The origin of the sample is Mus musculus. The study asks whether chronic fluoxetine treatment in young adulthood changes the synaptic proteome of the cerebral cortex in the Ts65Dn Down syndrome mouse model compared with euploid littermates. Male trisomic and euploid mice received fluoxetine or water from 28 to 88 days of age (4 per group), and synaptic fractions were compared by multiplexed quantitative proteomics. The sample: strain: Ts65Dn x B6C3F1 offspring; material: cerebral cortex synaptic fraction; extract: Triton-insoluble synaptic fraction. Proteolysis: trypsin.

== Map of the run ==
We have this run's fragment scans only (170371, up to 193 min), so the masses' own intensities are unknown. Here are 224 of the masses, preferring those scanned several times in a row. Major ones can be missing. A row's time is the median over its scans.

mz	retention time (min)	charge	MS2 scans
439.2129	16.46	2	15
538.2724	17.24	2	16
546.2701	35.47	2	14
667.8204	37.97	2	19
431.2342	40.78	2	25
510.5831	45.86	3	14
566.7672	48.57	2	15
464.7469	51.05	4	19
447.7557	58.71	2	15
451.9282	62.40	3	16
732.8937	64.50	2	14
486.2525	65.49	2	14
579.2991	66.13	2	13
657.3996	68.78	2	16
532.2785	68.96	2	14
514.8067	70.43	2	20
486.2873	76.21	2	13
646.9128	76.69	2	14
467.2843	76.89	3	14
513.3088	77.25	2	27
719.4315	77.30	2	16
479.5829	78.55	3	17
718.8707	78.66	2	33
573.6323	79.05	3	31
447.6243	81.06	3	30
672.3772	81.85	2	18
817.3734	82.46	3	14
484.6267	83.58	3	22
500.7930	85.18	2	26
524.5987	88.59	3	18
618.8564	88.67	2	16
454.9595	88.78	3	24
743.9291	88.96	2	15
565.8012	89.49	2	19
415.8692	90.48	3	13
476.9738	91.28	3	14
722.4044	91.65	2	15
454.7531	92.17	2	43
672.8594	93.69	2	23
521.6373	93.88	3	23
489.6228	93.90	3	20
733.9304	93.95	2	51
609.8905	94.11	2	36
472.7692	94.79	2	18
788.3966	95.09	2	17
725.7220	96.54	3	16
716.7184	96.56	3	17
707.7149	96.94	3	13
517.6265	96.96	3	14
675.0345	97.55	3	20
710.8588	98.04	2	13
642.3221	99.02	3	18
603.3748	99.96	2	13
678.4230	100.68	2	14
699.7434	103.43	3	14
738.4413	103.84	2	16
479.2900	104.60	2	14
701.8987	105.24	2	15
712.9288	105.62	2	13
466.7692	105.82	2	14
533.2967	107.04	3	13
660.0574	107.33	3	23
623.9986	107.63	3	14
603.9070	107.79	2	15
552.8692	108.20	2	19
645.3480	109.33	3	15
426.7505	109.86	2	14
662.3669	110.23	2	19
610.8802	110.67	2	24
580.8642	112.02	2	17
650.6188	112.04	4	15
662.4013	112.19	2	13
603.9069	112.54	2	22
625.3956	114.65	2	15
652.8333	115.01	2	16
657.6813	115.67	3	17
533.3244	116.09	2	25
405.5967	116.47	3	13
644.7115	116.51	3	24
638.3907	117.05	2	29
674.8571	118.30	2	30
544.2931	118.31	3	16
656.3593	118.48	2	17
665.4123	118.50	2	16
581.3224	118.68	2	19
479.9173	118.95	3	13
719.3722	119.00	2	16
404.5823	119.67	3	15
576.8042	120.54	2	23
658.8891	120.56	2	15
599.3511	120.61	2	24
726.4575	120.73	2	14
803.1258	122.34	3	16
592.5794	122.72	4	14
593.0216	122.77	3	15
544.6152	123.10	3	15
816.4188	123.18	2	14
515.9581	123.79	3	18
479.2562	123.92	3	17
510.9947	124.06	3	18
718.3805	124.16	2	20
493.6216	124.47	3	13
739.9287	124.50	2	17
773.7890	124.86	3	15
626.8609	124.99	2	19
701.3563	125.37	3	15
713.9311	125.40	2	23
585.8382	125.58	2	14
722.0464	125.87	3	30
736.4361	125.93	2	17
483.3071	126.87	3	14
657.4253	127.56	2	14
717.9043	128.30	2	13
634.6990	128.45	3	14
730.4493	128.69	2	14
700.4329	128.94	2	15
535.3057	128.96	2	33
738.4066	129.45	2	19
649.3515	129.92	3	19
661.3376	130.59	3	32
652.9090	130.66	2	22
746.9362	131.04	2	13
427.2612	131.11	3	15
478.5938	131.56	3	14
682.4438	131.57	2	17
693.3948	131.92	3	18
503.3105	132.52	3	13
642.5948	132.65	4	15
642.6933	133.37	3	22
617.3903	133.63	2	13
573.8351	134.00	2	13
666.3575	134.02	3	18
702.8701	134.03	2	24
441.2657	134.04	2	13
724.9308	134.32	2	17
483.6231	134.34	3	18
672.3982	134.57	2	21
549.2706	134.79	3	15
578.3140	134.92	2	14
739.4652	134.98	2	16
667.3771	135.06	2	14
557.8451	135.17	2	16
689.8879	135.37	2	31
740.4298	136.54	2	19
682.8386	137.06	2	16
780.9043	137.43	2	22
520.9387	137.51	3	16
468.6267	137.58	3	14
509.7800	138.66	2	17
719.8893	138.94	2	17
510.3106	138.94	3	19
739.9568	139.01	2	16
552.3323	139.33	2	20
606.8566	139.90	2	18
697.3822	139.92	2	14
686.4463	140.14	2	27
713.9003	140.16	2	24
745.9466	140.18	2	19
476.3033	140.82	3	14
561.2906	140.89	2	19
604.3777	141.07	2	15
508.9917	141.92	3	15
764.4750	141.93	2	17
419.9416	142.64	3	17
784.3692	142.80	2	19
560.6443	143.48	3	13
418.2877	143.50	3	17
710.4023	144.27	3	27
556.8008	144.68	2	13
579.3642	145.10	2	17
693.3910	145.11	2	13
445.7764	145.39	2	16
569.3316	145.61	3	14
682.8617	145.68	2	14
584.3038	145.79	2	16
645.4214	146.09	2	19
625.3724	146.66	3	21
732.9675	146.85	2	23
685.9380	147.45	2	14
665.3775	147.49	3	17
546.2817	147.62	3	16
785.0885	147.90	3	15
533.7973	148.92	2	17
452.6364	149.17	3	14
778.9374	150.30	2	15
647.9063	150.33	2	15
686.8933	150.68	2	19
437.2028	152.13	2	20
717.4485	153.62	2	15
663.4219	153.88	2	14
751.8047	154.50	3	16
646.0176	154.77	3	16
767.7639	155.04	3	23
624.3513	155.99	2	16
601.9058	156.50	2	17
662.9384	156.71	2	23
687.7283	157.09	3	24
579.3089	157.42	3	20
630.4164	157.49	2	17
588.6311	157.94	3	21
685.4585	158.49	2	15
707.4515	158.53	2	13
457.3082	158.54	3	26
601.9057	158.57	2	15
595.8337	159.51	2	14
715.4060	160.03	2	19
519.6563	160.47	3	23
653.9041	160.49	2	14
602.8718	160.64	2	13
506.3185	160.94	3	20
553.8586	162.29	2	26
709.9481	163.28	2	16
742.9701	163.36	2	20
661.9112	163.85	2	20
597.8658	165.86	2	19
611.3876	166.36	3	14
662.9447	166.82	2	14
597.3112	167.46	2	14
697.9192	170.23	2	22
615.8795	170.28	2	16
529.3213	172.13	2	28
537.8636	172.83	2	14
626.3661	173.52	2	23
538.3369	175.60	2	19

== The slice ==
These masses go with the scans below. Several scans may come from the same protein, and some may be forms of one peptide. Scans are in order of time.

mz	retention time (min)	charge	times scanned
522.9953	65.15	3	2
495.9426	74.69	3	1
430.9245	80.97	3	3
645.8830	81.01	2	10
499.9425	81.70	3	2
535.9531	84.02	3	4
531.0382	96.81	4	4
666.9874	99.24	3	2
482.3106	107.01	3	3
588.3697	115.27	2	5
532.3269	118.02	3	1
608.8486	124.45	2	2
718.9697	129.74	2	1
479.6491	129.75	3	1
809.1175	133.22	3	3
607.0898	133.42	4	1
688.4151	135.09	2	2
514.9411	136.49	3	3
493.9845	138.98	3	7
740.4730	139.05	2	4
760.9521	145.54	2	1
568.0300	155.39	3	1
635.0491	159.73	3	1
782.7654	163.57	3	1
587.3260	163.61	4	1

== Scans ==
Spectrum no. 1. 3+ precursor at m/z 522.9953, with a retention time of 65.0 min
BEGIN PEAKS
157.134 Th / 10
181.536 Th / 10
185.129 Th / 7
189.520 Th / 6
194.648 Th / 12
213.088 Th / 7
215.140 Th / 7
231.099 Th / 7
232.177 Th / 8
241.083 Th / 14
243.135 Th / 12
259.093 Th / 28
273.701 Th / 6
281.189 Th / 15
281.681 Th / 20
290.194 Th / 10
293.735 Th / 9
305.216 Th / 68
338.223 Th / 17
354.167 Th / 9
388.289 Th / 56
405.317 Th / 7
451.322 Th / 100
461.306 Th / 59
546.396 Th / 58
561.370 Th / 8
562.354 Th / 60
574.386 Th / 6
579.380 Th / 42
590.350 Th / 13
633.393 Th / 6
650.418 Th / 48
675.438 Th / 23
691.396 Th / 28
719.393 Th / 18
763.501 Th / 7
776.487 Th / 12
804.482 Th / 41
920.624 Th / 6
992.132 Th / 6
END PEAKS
Interpreted peaks:
y1	451.322
y2	579.380
y2²⁺	290.194
y3	650.418
y4	763.501
b2	546.396
b2²⁺	273.701
b3	675.438
b3²⁺	338.223
b4	804.482
y2-H2O	561.370
y2-NH3	562.354
y2-NH3²⁺	281.681
y3-NH3	633.393
a4	776.487
internal LA-CO	157.134
internal LA	185.129
internal EL-CO	215.140
internal EE-CO	231.099
internal EE-H2O	241.083
internal EL	243.135
internal EE	259.093
internal K[+304.2071]EE	691.396
tag ion	305.216
Candidates:
1. LK[+304.2071]EELAQK[+304.2071]	confident, 99%

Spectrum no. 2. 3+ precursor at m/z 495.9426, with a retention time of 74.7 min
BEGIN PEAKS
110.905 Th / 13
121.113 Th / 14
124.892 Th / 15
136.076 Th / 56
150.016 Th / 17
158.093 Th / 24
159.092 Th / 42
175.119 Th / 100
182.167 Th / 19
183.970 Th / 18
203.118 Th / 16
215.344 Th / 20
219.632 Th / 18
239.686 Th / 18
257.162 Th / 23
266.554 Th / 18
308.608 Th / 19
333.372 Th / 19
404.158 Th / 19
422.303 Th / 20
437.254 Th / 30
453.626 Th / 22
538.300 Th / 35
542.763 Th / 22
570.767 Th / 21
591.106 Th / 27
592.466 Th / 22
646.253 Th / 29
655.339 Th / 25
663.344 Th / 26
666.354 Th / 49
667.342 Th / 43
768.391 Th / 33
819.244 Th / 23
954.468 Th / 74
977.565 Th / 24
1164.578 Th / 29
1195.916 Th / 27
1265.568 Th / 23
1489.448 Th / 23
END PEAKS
Interpreted peaks:
y1	175.119
y3	437.254
y4	538.300
y5	667.342
y6	768.391
y7	954.468
y1-NH3	158.093
y2-NH3	257.162
imm Y	136.076
imm W	159.092
Candidates:
1. [+304.2071]-ARWTETYVR	confident, 99%

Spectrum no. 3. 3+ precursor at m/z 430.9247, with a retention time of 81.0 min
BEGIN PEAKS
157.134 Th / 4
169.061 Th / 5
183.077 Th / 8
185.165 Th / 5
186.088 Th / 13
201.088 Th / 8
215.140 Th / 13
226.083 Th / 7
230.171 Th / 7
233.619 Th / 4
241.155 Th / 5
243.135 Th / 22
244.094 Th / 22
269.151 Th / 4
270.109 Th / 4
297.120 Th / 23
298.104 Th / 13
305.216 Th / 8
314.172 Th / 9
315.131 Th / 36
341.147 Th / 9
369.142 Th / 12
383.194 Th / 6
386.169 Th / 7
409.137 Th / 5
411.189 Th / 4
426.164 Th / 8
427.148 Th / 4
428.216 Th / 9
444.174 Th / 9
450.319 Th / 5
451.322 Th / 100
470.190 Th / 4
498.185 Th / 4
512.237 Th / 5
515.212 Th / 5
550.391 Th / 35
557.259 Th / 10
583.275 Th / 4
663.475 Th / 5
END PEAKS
Interpreted peaks:
y1	451.322
y2	550.391
y3	663.475
b2	243.135
b3	314.172
b4	428.216
b5	557.259
b4-NH3	411.189
a2	215.140
internal EA-H2O	183.077
internal AN	186.088
internal EA	201.088
internal NE-H2O	226.083
internal NE	244.094
internal EAN-H2O	297.120
internal EAN	315.131
internal ANEA	386.169
internal EANE	444.174
tag ion	305.216
Candidates:
1. IEANEALVK[+304.2071]	confident, 99%

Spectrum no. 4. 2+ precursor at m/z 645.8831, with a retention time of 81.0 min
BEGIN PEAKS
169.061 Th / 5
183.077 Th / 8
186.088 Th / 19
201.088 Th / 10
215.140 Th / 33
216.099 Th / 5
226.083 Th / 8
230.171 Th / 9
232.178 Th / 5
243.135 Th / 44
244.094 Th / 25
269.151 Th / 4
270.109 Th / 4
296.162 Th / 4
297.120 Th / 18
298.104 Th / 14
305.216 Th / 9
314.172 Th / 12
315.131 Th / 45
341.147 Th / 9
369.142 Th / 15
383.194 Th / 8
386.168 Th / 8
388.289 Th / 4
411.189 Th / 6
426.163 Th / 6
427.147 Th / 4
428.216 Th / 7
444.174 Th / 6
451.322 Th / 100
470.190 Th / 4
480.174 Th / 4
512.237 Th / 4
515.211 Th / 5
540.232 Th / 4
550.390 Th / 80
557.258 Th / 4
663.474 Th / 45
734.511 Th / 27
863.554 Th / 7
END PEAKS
Same neutral mass as scan 3, in a different charge state and at about the same time. Recurring here: scan 3's b2, b3, b4, b5, y1, y2 and y3.
Interpreted peaks:
y1	451.322
y2	550.390
y3	663.474
y4	734.511
y5	863.554
b2	243.135
b3	314.172
b4	428.216
b5	557.258
b3-H2O	296.162
b4-NH3	411.189
b5-NH3	540.232
a2	215.140
internal EA-H2O	183.077
internal AN	186.088
internal EA	201.088
internal NE-CO	216.099
internal NE-H2O	226.083
internal NE	244.094
internal EAN-H2O	297.120
internal EAN	315.131
internal ANEA	386.168
internal EANE	444.174
tag ion	305.216
Candidates:
1. IEANEALVK[+304.2071]	confident, 99%

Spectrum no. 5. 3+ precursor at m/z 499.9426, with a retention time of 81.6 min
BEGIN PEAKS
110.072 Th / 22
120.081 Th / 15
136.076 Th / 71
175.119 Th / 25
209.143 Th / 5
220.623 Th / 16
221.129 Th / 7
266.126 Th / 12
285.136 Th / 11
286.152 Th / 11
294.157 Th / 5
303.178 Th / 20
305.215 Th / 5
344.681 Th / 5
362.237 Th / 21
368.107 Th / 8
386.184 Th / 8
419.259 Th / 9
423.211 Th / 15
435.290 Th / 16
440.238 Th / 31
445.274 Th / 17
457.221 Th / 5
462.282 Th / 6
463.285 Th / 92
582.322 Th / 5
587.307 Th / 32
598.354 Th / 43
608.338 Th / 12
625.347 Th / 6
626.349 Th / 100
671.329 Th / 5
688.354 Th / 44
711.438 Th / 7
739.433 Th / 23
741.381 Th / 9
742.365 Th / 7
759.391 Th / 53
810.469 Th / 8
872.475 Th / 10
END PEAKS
Interpreted peaks:
y1	175.119
y2	303.178
y3	440.238
y3²⁺	220.623
y4	587.307
y4²⁺	294.157
y5	688.354
y5²⁺	344.681
y6	759.391
y7	872.475
b1	362.237
b2	463.285
b3	626.349
b4	739.433
b5	810.469
y2-NH3	286.152
y3-NH3	423.211
y5-NH3	671.329
y6-H2O	741.381
y6-NH3	742.365
b2-H2O	445.274
b3-H2O	608.338
a2	435.290
a3	598.354
a4	711.438
internal HQ	266.126
internal FH	285.136
internal TFH	386.184
internal ATFH	457.221
imm H	110.072
imm F	120.081
imm Y	136.076
tag ion	305.215
Candidates:
1. [+304.2071]-GTYLATFHQR	confident, 99%

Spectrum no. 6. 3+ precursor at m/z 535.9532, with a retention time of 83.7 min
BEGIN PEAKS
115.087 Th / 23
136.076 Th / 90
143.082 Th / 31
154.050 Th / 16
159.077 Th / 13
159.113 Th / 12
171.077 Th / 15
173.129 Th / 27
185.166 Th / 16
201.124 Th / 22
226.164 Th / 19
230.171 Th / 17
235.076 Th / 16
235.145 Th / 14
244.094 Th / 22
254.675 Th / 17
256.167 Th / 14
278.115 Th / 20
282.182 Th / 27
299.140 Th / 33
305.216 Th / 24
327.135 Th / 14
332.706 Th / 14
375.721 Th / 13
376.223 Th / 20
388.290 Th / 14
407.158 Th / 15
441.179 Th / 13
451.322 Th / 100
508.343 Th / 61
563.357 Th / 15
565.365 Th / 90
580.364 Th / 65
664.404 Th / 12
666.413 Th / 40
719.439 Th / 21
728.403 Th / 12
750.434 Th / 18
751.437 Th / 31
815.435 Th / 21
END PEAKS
Interpreted peaks:
y1	451.322
y1²⁺	226.164
y2	508.343
y2²⁺	254.675
y3	565.365
y4	666.413
b2	201.124
y5-H2O	719.439
b3-H2O	282.182
a2	173.129
internal TG	159.077
internal NE	244.094
internal YN	278.115
internal YY-CO	299.140
internal YY	327.135
internal YNE	407.158
internal YYN	441.179
imm Y	136.076
tag ion	305.216
Candidates:
1. ISVYYNEATGGK[+304.2071]	likely, 75%

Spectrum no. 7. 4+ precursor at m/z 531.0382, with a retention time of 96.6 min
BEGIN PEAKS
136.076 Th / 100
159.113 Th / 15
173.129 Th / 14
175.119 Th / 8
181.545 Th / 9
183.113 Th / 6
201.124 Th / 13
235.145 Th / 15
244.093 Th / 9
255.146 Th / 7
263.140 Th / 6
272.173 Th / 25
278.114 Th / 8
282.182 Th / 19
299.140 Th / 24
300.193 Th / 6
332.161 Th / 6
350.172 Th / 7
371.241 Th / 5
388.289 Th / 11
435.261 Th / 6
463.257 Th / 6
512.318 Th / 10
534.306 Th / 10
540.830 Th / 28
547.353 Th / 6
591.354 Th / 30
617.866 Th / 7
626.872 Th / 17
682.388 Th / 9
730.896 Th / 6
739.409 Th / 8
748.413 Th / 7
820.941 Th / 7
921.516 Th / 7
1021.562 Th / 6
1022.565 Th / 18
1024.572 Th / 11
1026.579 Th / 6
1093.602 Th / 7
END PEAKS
Interpreted peaks:
y1	175.119
y2	272.173
y3	371.241
y4	534.306
y6²⁺	512.318
y7²⁺	540.830
y8²⁺	591.354
y9²⁺	626.872
y11²⁺	748.413
b2	201.124
b3	300.193
b4	463.257
y2-NH3	255.146
y9-H2O²⁺	617.866
y10-H2O²⁺	682.388
y11-H2O²⁺	739.409
y12-H2O²⁺	820.941
b2-H2O	183.113
b3-H2O	282.182
a2	173.129
a4	435.261
internal VY-CO	235.145
internal NE	244.093
internal VY	263.140
internal YN	278.114
internal SVY-H2O	332.161
internal SVY	350.172
internal GGK[+304.2071]	547.353
imm Y	136.076
Candidates:
1. ISVYYNEATGGK[+304.2071]YVPR	confident, 99%

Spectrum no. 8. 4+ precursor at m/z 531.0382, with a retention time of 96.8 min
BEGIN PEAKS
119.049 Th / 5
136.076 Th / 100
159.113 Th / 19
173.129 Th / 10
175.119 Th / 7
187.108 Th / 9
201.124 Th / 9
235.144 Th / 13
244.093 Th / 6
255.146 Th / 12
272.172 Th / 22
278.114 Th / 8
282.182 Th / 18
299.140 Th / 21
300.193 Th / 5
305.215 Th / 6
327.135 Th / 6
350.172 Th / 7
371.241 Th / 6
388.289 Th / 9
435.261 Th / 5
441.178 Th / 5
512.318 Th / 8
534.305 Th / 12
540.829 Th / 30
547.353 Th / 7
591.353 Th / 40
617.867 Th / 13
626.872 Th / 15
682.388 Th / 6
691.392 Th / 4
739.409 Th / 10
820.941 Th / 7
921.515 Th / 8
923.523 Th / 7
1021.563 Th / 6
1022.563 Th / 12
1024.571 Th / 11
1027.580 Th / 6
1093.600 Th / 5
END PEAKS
Same precursor as scan 7 and at about the same time. The peaks in common include that scan's y1, y2, y3, y4, y6²⁺, y7²⁺, y8²⁺ and y9²⁺.
Interpreted peaks:
y1	175.119
y2	272.172
y3	371.241
y4	534.305
y6²⁺	512.318
y7²⁺	540.829
y8²⁺	591.353
y9²⁺	626.872
y10²⁺	691.392
b2	201.124
b3	300.193
y2-NH3	255.146
y9-H2O²⁺	617.867
y10-H2O²⁺	682.388
y11-H2O²⁺	739.409
y12-H2O²⁺	820.941
b3-H2O	282.182
a2	173.129
internal SV-CO	159.113
internal SV	187.108
internal NE	244.093
internal YN	278.114
internal YY-CO	299.140
internal YY	327.135
internal SVY	350.172
internal YYN	441.178
internal GGK[+304.2071]	547.353
imm Y	136.076
tag ion	305.215
Candidates:
1. ISVYYNEATGGK[+304.2071]YVPR	confident, 99%

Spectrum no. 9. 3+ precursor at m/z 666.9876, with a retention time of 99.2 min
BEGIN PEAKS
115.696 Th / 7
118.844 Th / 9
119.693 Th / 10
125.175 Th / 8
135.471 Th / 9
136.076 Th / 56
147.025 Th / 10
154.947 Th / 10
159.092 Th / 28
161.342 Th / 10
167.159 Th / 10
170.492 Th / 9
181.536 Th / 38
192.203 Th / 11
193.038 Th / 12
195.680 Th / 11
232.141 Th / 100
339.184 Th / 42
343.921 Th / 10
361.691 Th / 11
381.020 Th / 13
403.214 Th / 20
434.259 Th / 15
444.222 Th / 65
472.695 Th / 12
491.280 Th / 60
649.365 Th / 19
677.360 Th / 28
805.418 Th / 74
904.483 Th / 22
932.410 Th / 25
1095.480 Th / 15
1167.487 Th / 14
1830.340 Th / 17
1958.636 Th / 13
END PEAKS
Interpreted peaks:
y2	232.141
y4	444.222
y9	932.410
y10	1095.480
b1	434.259
b2	491.280
b3	677.360
b4	805.418
b5	904.483
a3	649.365
imm Y	136.076
imm W	159.092
Candidates:
1. [+304.2071]-EGWQVYSSAQDPDGR	confident, 99%

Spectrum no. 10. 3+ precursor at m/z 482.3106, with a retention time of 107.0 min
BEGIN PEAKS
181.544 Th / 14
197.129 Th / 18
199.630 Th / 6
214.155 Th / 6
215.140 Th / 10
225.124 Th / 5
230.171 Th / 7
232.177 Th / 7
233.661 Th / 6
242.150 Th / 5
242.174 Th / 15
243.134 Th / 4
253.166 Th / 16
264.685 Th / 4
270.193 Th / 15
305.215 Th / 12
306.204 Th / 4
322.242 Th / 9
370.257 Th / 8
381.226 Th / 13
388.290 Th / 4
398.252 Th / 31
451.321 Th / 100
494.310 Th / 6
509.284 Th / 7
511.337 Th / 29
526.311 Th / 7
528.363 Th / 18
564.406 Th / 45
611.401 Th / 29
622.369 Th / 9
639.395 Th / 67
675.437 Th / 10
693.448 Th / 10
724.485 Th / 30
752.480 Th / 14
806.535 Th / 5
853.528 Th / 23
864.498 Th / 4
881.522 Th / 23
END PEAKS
Interpreted peaks:
y1	451.321
y2	564.406
y3	693.448
y4	806.535
b2	270.193
b3	398.252
b3²⁺	199.630
b4	511.337
b5	639.395
b6	752.480
b7	881.522
y3-H2O	675.437
b2-NH3	253.166
b3-NH3	381.226
b4-NH3	494.310
b5-NH3	622.369
b7-NH3	864.498
a3	370.257
a5	611.401
a6	724.485
a7	853.528
internal QL-CO	214.155
internal LE-CO	215.140
internal LE-H2O	225.124
internal QL	242.150
internal LE	243.134
internal RQLQ	526.311
tag ion	305.215
Candidates:
1. LRQLQLELK[+304.2071]	confident, 99%

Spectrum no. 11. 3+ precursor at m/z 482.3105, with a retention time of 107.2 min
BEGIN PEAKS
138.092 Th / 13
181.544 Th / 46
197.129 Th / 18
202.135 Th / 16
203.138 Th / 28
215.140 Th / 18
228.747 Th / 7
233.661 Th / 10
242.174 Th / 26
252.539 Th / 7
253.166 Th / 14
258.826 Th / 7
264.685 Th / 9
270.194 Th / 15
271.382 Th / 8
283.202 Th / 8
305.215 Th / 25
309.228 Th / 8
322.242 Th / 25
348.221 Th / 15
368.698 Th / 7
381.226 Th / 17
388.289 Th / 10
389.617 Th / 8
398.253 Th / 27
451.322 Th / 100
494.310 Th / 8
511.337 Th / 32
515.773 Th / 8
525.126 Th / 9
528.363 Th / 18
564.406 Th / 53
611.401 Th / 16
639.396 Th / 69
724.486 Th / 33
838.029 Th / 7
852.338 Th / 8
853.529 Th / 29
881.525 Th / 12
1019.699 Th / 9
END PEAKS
Same precursor as scan 10 and at about the same time. The peaks in common include scan 10's b2, b3, b4, b5, b7, y1 and y2.
Interpreted peaks:
y1	451.322
y2	564.406
b2	270.194
b3	398.253
b4	511.337
b5	639.396
b7	881.525
b2-NH3	253.166
b3-NH3	381.226
b4-NH3	494.310
a5	611.401
a7	853.529
tag ion	305.215
Candidates:
1. LRQLQLELK[+304.2071]	confident, 99%

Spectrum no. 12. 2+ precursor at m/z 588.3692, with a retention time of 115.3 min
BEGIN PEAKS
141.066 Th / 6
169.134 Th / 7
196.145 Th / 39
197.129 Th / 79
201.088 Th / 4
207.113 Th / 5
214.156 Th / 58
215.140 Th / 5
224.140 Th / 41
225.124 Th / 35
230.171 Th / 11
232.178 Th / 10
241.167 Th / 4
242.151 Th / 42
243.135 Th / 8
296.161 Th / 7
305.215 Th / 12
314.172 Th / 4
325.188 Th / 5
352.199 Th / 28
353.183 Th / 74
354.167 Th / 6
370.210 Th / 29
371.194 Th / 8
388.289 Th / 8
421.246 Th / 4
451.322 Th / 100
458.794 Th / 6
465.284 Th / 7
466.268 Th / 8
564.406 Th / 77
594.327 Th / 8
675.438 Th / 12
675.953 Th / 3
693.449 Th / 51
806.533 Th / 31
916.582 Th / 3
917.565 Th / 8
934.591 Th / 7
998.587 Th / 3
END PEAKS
Compared with scan 11, this peptide measures about 269.19 Da lighter. Shared peaks include scan 11's y1 and y2. Shifted by that mass: scan 11's b4 to 242.151 (b2 here), b5 to 370.210 (b3 here).
Interpreted peaks:
y1	451.322
y2	564.406
y3	693.449
y4	806.533
y5	934.591
b2	242.151
b3	370.210
y3-H2O	675.438
y5-H2O	916.582
y5-NH3	917.565
y5-H2O²⁺	458.794
b2-H2O	224.140
b2-NH3	225.124
b3-H2O	352.199
b3-NH3	353.183
b4-H2O	465.284
b4-NH3	466.268
b5-H2O	594.327
a2	214.156
internal LE-CO	215.140
internal LE	243.135
internal QLE	371.194
tag ion	305.215
Candidates:
1. QLQLELK[+304.2071]	confident, 99%

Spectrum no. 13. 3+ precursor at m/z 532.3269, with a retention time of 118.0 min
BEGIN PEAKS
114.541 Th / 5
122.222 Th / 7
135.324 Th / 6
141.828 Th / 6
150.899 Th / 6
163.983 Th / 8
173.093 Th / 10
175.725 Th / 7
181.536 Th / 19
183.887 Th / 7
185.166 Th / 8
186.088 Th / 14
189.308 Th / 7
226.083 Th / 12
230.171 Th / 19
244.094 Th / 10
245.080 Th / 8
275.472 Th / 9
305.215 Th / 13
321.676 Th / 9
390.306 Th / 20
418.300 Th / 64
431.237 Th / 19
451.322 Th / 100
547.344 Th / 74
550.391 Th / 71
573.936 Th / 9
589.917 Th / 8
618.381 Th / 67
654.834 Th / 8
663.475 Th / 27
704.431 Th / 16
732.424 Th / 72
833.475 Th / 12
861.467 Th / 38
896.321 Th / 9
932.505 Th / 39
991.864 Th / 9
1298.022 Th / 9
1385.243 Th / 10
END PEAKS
Relative to scan 3, the neutral mass is about 304.21 Da heavier. Shared peaks include scan 3's y1, y2 and y3. Shifted by that mass: that scan's b2 to 547.344, b3 to 618.381, b4 to 732.424, b5 to 861.467.
Interpreted peaks:
y1	451.322
y2	550.391
y3	663.475
b1	418.300
b2	547.344
b3	618.381
b4	732.424
b5	861.467
b6	932.505
a1	390.306
a4	704.431
a5	833.475
internal AN	186.088
internal NE-H2O	226.083
internal NE	244.094
tag ion	305.215
Candidates:
1. [+304.2071]-IEANEALVK[+304.2071]	confident, 99%

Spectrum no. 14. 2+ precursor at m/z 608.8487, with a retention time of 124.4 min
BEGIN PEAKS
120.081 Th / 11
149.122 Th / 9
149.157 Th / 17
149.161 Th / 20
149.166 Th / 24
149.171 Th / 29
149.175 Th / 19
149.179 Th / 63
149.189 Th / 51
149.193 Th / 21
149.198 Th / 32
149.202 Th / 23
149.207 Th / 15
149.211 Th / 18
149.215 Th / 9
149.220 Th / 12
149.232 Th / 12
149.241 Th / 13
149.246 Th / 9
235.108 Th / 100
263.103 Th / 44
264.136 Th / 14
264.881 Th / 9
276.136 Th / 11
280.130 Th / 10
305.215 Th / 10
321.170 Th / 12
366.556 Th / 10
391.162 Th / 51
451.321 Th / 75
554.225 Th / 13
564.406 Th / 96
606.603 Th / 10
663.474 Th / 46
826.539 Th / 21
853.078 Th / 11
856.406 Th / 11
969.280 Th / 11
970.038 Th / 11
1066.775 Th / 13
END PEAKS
Interpreted peaks:
y1	451.321
y2	564.406
y3	663.474
y4	826.539
b2	263.103
b3	391.162
b4	554.225
a2	235.108
internal FQ	276.136
imm F	120.081
tag ion	305.215
Candidates:
1. DFQYVLK[+304.2071]	confident, 98%

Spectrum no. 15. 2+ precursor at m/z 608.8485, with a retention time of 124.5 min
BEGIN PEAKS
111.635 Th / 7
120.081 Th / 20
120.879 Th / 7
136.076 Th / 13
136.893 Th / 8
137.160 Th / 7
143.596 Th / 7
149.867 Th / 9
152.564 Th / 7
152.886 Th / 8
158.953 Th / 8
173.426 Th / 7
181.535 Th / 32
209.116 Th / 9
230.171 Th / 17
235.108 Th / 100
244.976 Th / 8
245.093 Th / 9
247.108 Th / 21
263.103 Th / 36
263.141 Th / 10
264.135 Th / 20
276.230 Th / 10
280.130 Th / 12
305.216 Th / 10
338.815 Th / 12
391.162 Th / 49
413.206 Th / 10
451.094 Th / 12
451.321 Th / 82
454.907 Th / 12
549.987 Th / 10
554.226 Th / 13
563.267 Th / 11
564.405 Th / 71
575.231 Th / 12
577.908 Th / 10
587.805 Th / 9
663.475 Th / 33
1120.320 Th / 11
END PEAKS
Same precursor as scan 14 and at about the same time. The peaks in common include scan 14's b2, b3, b4, y1, y2 and y3.
Interpreted peaks:
y1	451.321
y2	564.405
y3	663.475
b2	263.103
b3	391.162
b4	554.226
b2-H2O	245.093
a2	235.108
internal YV	263.141
imm F	120.081
imm Y	136.076
tag ion	305.216
Candidates:
1. DFQYVLK[+304.2071]	probable, 95%

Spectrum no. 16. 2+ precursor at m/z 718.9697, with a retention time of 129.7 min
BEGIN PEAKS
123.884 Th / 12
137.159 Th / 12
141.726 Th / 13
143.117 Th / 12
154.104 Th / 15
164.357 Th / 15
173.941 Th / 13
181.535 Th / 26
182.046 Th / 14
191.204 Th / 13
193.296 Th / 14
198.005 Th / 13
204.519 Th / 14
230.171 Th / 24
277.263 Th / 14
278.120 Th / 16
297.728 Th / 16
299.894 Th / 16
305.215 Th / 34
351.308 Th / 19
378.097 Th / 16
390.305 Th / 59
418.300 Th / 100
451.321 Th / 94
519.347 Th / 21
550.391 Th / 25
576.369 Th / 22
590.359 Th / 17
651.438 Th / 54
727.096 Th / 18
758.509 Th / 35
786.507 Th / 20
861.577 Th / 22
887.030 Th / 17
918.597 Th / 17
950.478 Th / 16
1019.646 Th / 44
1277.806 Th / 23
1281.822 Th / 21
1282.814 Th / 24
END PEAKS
Interpreted peaks:
y1	451.321
y2	550.391
y3	651.438
y5	861.577
y6	918.597
y7	1019.646
b1	418.300
b2	519.347
b3	576.369
b5	786.507
a1	390.305
a5	758.509
tag ion	305.215
Candidates:
1. [+304.2071]-ITGPITVK[+304.2071]	confident, 99%

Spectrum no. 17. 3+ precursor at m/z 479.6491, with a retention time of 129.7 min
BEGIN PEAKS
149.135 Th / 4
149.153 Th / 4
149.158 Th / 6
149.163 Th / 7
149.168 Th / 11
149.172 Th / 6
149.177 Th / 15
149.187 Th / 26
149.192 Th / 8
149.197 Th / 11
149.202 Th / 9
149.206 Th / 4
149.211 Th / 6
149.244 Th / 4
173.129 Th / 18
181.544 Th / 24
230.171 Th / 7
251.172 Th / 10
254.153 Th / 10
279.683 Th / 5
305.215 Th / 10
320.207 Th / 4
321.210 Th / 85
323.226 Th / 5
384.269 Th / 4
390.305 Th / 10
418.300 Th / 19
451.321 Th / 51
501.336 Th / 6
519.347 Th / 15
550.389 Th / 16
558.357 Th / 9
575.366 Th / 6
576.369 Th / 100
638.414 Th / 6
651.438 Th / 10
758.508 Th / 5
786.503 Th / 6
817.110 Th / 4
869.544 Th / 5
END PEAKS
The same neutral mass as scan 16, in a different charge state and at about the same time. Recurring here: scan 16's b1, b2, b3, b5, y1, y2 and y3.
Interpreted peaks:
y1	451.321
y2	550.389
y3	651.438
b1	418.300
b2	519.347
b3	576.369
b5	786.503
b2-H2O	501.336
b3-H2O	558.357
b6-H2O	869.544
a1	390.305
a5	758.508
tag ion	305.215
Candidates:
1. [+304.2071]-ITGPITVK[+304.2071]	confident, 99%

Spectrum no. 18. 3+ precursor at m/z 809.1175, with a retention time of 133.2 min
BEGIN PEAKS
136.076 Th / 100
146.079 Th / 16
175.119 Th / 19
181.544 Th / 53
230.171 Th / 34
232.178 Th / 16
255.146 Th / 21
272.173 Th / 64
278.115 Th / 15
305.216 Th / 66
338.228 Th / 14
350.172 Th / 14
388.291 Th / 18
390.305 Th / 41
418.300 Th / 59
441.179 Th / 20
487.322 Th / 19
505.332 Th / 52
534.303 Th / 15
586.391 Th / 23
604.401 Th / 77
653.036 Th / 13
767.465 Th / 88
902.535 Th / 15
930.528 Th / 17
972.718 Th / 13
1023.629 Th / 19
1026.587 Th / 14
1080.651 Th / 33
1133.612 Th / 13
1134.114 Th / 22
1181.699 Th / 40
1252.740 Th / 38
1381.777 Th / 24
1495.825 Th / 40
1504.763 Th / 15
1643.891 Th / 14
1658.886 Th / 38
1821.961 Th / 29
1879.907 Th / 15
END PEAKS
Against scan 7, the neutral mass is about 304.21 Da heavier. Recurring here: scan 7's y1, y2 and y4. Shifted by that mass: that scan's b2 to 505.332, b3 to 604.401, b4 to 767.465.
Interpreted peaks:
y1	175.119
y2	272.173
y4	534.303
y6	1023.629
y7	1080.651
y8	1181.699
y9	1252.740
y10	1381.777
y11	1495.825
y12	1658.886
y13	1821.961
b1	418.300
b2	505.332
b3	604.401
b4	767.465
b5	930.528
y2-NH3	255.146
b2-H2O	487.322
b3-H2O	586.391
a1	390.305
a5	902.535
internal YN	278.115
internal SVY	350.172
internal YYN	441.179
imm Y	136.076
tag ion	305.216
Candidates:
1. [+304.2071]-ISVYYNEATGGK[+304.2071]YVPR	confident, 99%

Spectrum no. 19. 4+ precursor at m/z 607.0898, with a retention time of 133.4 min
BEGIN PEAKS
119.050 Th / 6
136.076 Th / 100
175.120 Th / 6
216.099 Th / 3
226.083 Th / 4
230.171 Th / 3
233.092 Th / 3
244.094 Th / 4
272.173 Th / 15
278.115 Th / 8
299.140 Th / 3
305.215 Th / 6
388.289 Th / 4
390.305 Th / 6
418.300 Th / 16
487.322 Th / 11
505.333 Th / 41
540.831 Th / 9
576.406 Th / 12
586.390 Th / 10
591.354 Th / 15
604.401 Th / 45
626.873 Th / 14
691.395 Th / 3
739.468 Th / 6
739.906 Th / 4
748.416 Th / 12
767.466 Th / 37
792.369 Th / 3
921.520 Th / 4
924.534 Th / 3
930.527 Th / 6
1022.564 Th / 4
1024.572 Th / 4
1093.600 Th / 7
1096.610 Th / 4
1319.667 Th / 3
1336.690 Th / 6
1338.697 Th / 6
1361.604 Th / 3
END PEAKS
Same neutral mass as scan 18, at another charge and at about the same time. The peaks in common include that scan's b1, b2, b3, b4, b5, y1 and y2.
Interpreted peaks:
y1	175.120
y2	272.173
y7²⁺	540.831
y8²⁺	591.354
y9²⁺	626.873
y10²⁺	691.395
y11²⁺	748.416
b1	418.300
b2	505.333
b3	604.401
b4	767.466
b5	930.527
y11-NH3²⁺	739.906
b2-H2O	487.322
b3-H2O	586.390
a1	390.305
a3	576.406
a4	739.468
internal TGG	216.099
internal NE-H2O	226.083
internal NE	244.094
internal YN	278.115
imm Y	136.076
tag ion	305.215
Candidates:
1. [+304.2071]-ISVYYNEATGGK[+304.2071]YVPR	confident, 99%

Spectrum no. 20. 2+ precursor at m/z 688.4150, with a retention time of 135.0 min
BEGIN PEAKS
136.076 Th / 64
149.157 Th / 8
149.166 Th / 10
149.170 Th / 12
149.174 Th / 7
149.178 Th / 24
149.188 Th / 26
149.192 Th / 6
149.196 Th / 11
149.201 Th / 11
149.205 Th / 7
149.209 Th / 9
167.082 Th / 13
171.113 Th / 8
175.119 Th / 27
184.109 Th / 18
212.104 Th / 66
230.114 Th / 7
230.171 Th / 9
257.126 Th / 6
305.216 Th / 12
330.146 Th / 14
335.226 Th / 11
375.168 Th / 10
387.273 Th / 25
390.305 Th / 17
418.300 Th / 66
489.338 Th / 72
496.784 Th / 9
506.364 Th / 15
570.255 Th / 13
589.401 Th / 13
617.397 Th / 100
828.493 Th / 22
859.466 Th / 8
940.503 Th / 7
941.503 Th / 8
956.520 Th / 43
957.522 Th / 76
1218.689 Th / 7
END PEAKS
Interpreted peaks: no ion series assigned
Candidates: unidentified
Some peaks fit a peptide that may have been co-isolated: [+304.2071]-IAQPNYIPTQQDVLR, charge 3, m/z 687.39; its peaks: y1 175.119, y3 387.273, b2 489.338, b3 617.397, b5 828.493, y7 859.466, y8 956.520

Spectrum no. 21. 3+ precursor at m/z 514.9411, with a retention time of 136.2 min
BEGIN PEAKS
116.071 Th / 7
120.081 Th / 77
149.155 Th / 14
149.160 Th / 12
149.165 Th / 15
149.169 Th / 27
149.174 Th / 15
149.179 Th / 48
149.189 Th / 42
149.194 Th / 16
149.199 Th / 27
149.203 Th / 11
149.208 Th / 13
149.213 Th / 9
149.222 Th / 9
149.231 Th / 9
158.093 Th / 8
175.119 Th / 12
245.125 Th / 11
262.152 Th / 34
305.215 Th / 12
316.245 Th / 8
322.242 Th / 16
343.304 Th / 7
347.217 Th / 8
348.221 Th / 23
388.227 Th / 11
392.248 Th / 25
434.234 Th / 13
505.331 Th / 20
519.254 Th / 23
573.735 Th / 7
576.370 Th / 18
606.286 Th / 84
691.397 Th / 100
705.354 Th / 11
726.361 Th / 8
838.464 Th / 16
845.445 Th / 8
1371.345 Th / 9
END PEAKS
Interpreted peaks:
y1	175.119
y2	262.152
y5	519.254
y6	606.286
y7	705.354
b1	392.248
b2	505.331
b3	576.370
b4	691.397
b5	838.464
y1-NH3	158.093
y2-NH3	245.125
imm F	120.081
tag ion	305.215
Candidates:
1. [+304.2071]-SIADFVSGAESR	confident, 99%

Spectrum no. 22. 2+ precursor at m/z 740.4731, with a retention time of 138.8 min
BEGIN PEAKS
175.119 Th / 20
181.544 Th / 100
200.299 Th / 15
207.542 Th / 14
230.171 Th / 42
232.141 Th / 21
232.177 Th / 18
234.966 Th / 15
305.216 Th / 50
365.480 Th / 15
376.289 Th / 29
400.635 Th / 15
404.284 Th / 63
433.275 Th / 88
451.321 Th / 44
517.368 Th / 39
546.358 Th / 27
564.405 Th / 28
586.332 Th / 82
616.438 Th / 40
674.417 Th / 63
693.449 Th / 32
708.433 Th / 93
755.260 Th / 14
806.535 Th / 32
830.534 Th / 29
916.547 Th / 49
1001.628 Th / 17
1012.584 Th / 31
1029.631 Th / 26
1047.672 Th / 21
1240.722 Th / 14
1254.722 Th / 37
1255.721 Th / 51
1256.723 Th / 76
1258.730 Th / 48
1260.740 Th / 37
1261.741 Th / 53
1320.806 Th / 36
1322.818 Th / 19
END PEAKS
Compared with scan 12, the neutral mass is about 304.21 Da heavier. The peaks in common include that scan's y1, y2, y3 and y4. Moved by the same mass: that scan's b2 to 546.358, b3 to 674.417.
Interpreted peaks:
y1	451.321
y2	564.405
y3	693.449
y4	806.535
y6	1047.672
b1	433.275
b2	546.358
b3	674.417
b5	916.547
b6	1029.631
a6	1001.628
tag ion	305.216
Candidates:
1. [+304.2071]-QLQLELK[+304.2071]	confident, 99%

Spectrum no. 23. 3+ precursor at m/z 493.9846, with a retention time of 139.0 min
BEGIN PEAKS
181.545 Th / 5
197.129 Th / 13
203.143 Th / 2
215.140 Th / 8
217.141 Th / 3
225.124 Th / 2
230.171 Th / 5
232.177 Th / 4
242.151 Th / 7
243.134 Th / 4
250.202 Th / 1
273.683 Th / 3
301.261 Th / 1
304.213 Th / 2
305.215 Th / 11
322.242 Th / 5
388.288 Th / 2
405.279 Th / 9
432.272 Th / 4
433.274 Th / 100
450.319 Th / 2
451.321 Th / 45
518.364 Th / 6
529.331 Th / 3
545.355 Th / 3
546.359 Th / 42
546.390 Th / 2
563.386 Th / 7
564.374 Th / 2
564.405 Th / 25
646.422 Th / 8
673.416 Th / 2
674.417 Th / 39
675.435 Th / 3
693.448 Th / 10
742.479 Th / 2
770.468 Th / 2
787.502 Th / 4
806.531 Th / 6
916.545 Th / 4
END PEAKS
The same neutral mass as scan 22, in a different charge state and at about the same time. Shared peaks include that scan's b1, b2, b3, b5, y1, y2, y3 and y4.
Interpreted peaks:
y1	451.321
y2	564.405
y3	693.448
y4	806.531
b1	433.274
b2	546.359
b3	674.417
b4	787.502
b5	916.545
y3-H2O	675.435
b2-NH3	529.331
b4-NH3	770.468
a1	405.279
a2	518.364
a3	646.422
internal LE-CO	215.140
internal LE-H2O	225.124
internal LQ	242.151
internal LE	243.134
tag ion	305.215
Candidates:
1. [+304.2071]-QLQLELK[+304.2071]	confident, 99%

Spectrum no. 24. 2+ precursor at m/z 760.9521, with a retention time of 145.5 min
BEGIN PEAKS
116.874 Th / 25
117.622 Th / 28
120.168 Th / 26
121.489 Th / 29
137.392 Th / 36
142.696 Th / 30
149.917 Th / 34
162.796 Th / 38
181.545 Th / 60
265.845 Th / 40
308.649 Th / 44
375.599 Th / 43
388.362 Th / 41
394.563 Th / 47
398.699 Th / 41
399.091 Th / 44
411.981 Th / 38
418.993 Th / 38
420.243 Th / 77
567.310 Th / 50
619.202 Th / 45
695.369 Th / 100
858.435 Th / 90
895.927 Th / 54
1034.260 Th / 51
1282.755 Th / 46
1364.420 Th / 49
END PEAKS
Against scan 14, this peptide measures about 304.21 Da heavier. Moved by the same mass: scan 14's b2 to 567.310, b3 to 695.369, b4 to 858.435.
Interpreted peaks:
b1	420.243
b2	567.310
b3	695.369
b4	858.435
Candidates:
1. [+304.2071]-DFQYVLK[+304.2071]	probable, 95%

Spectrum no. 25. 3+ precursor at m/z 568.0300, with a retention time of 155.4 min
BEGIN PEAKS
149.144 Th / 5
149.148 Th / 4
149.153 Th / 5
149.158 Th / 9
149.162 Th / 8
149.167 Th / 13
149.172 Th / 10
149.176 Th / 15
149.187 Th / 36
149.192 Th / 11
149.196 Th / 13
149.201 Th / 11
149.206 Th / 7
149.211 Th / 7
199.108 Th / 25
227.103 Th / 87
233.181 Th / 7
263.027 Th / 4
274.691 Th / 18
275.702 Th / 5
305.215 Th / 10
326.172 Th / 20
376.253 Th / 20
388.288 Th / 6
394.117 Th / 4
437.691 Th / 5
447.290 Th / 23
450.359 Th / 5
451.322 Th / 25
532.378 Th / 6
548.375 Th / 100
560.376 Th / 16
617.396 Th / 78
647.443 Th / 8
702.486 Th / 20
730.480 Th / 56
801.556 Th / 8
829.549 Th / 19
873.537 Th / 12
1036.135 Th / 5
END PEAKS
Interpreted peaks:
y1	451.322
y2	548.375
y2²⁺	274.691
y3	647.443
y5	873.537
b1	376.253
b2	447.290
b3	560.376
b4	617.396
b5	730.480
b6	829.549
a3	532.378
a5	702.486
a6	801.556
internal PE-CO	199.108
internal PE	227.103
internal VPE	326.172
tag ion	305.215
Candidates:
1. [+304.2071]-AAIGLVPEVPK[+304.2071]	confident, 99%

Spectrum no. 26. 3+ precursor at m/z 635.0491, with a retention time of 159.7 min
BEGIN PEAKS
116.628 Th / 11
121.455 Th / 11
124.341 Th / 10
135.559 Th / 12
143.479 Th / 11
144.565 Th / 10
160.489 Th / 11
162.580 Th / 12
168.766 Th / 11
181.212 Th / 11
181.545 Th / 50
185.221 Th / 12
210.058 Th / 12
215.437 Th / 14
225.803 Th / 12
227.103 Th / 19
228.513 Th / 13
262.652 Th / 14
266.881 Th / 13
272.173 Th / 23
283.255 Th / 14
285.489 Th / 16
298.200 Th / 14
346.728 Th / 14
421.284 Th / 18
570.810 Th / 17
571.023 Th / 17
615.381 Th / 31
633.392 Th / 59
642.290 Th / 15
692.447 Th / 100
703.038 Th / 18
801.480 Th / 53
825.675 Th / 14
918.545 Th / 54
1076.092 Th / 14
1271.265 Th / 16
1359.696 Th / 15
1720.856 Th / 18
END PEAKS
Interpreted peaks:
y2	272.173
y5²⁺	298.200
y6	692.447
y6²⁺	346.728
y8	918.545
b4	633.392
b6	801.480
b4-H2O	615.381
internal PE	227.103
internal PPLI	421.284
Candidates:
1. [+304.2071]-LAGSPALAPEPPLIPR	probable, 90%

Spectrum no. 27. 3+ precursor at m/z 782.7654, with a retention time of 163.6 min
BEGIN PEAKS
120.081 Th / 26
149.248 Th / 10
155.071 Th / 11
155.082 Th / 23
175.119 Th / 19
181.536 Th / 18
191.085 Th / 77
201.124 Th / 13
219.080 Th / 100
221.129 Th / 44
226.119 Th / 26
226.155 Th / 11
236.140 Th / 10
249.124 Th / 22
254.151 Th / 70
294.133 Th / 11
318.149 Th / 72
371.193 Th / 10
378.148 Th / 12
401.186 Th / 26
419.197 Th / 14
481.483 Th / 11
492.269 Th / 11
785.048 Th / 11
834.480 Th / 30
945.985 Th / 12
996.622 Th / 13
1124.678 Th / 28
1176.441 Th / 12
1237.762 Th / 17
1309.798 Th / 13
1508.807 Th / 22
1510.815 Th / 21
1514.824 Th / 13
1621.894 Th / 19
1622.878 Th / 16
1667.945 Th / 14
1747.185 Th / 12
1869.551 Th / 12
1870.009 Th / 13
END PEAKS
Interpreted peaks:
y1	175.119
y5	996.622
y6	1124.678
y7	1237.762
y12	1667.945
y12²⁺	834.480
b2	219.080
b3	318.149
b4	419.197
b2-CH4SO	155.082
b3-CH4SO	254.151
b4-H2O	401.186
a2	191.085
internal VT	201.124
internal TF-CO	221.129
internal TF	249.124
internal IQE	371.193
imm F	120.081
Candidates:
1. M[+15.9949]AVTFIGNSTAIQELFK[+304.2071]R	probable, 90%

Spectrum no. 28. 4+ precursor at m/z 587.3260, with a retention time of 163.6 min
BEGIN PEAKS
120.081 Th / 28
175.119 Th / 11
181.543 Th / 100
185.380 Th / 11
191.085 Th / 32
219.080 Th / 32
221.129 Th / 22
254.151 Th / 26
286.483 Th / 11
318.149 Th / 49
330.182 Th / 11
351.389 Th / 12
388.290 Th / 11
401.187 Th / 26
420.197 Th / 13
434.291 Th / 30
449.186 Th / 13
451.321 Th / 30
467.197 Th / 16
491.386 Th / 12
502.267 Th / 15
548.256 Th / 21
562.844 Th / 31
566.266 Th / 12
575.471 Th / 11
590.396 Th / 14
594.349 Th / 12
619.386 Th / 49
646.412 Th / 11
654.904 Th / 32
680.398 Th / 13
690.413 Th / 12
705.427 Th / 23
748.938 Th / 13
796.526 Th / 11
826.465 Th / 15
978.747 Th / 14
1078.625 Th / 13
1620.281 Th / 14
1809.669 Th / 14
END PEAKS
The same neutral mass as scan 27, at another charge and at about the same time. The peaks in common include scan 27's b2, b3 and y1.
Interpreted peaks:
y1	175.119
y4²⁺	434.291
y6²⁺	562.844
y7²⁺	619.386
y8²⁺	654.904
y9²⁺	705.427
y10²⁺	748.938
y13³⁺	594.349
b2	219.080
b3	318.149
b5	566.266
y2-NH3	590.396
b3-CH4SO	254.151
b4-H2O	401.187
b5-CH4SO	502.267
b5-H2O	548.256
a2	191.085
imm F	120.081
Candidates:
1. M[+15.9949]AVTFIGNSTAIQELFK[+304.2071]R	confident, 99%

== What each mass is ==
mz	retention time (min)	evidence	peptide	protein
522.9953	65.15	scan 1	LK[+304.2071]EELAQK[+304.2071]	Coro2b
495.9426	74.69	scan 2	[+304.2071]-ARWTETYVR	Eif3b
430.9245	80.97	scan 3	IEANEALVK[+304.2071]	Atp5f1d
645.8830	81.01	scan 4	IEANEALVK[+304.2071]	Atp5f1d
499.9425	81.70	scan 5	[+304.2071]-GTYLATFHQR	Eif3b
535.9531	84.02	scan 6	ISVYYNEATGGK[+304.2071] (uncertain)	Tubb5, if the peptide is right
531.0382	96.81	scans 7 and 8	ISVYYNEATGGK[+304.2071]YVPR	Tubb5
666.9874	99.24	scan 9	[+304.2071]-EGWQVYSSAQDPDGR	Olfm3
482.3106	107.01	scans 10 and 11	LRQLQLELK[+304.2071]	Coro2b
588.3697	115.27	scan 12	QLQLELK[+304.2071]	Coro2b
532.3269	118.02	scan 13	[+304.2071]-IEANEALVK[+304.2071]	Atp5f1d
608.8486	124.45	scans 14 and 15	DFQYVLK[+304.2071]	Olfm3
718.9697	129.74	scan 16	[+304.2071]-ITGPITVK[+304.2071]	Olfm3
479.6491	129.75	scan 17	[+304.2071]-ITGPITVK[+304.2071]	Olfm3
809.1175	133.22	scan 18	[+304.2071]-ISVYYNEATGGK[+304.2071]YVPR	Tubb5
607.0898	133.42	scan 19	[+304.2071]-ISVYYNEATGGK[+304.2071]YVPR	Tubb5
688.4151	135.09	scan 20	unknown	-
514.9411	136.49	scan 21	[+304.2071]-SIADFVSGAESR	Olfm3
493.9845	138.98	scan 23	[+304.2071]-QLQLELK[+304.2071]	Coro2b
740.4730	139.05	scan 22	[+304.2071]-QLQLELK[+304.2071]	Coro2b
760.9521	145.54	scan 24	[+304.2071]-DFQYVLK[+304.2071]	Olfm3
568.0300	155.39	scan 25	[+304.2071]-AAIGLVPEVPK[+304.2071]	Vps35l
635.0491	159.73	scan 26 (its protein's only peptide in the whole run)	[+304.2071]-LAGSPALAPEPPLIPR	Wdr81 (rests on one peptide)
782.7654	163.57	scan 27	M[+15.9949]AVTFIGNSTAIQELFK[+304.2071]R	Tubb5
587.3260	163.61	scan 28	M[+15.9949]AVTFIGNSTAIQELFK[+304.2071]R	Tubb5

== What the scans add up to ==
- Scans 1, 10, 11, 12, 22 and 23: 3 peptides of Coronin-2B (Coro2b, Q8BH44). These scans cover residues 452-459 and 463-471 of its 480 residues.
- Scans 2 and 5: 2 peptides of Eukaryotic translation initiation factor 3 subunit B (Eif3b, Q8JZQ9). These scans cover residues 322-330 and 335-344 of its 803 residues.
- Scans 7, 8, 18, 19, 27 and 28: 2 peptides of Tubulin beta-5 chain (Tubb5, P99024). These scans cover residues 47-62 and 363-380 of its 444 residues. Scan 6 may belong here too.
- Scans 9, 14, 15, 16, 17, 21 and 24: 4 peptides of Noelin-3 (Olfm3, P63056). These scans cover residues 50-64, 110-116, 225-232 and 271-282 of its 478 residues.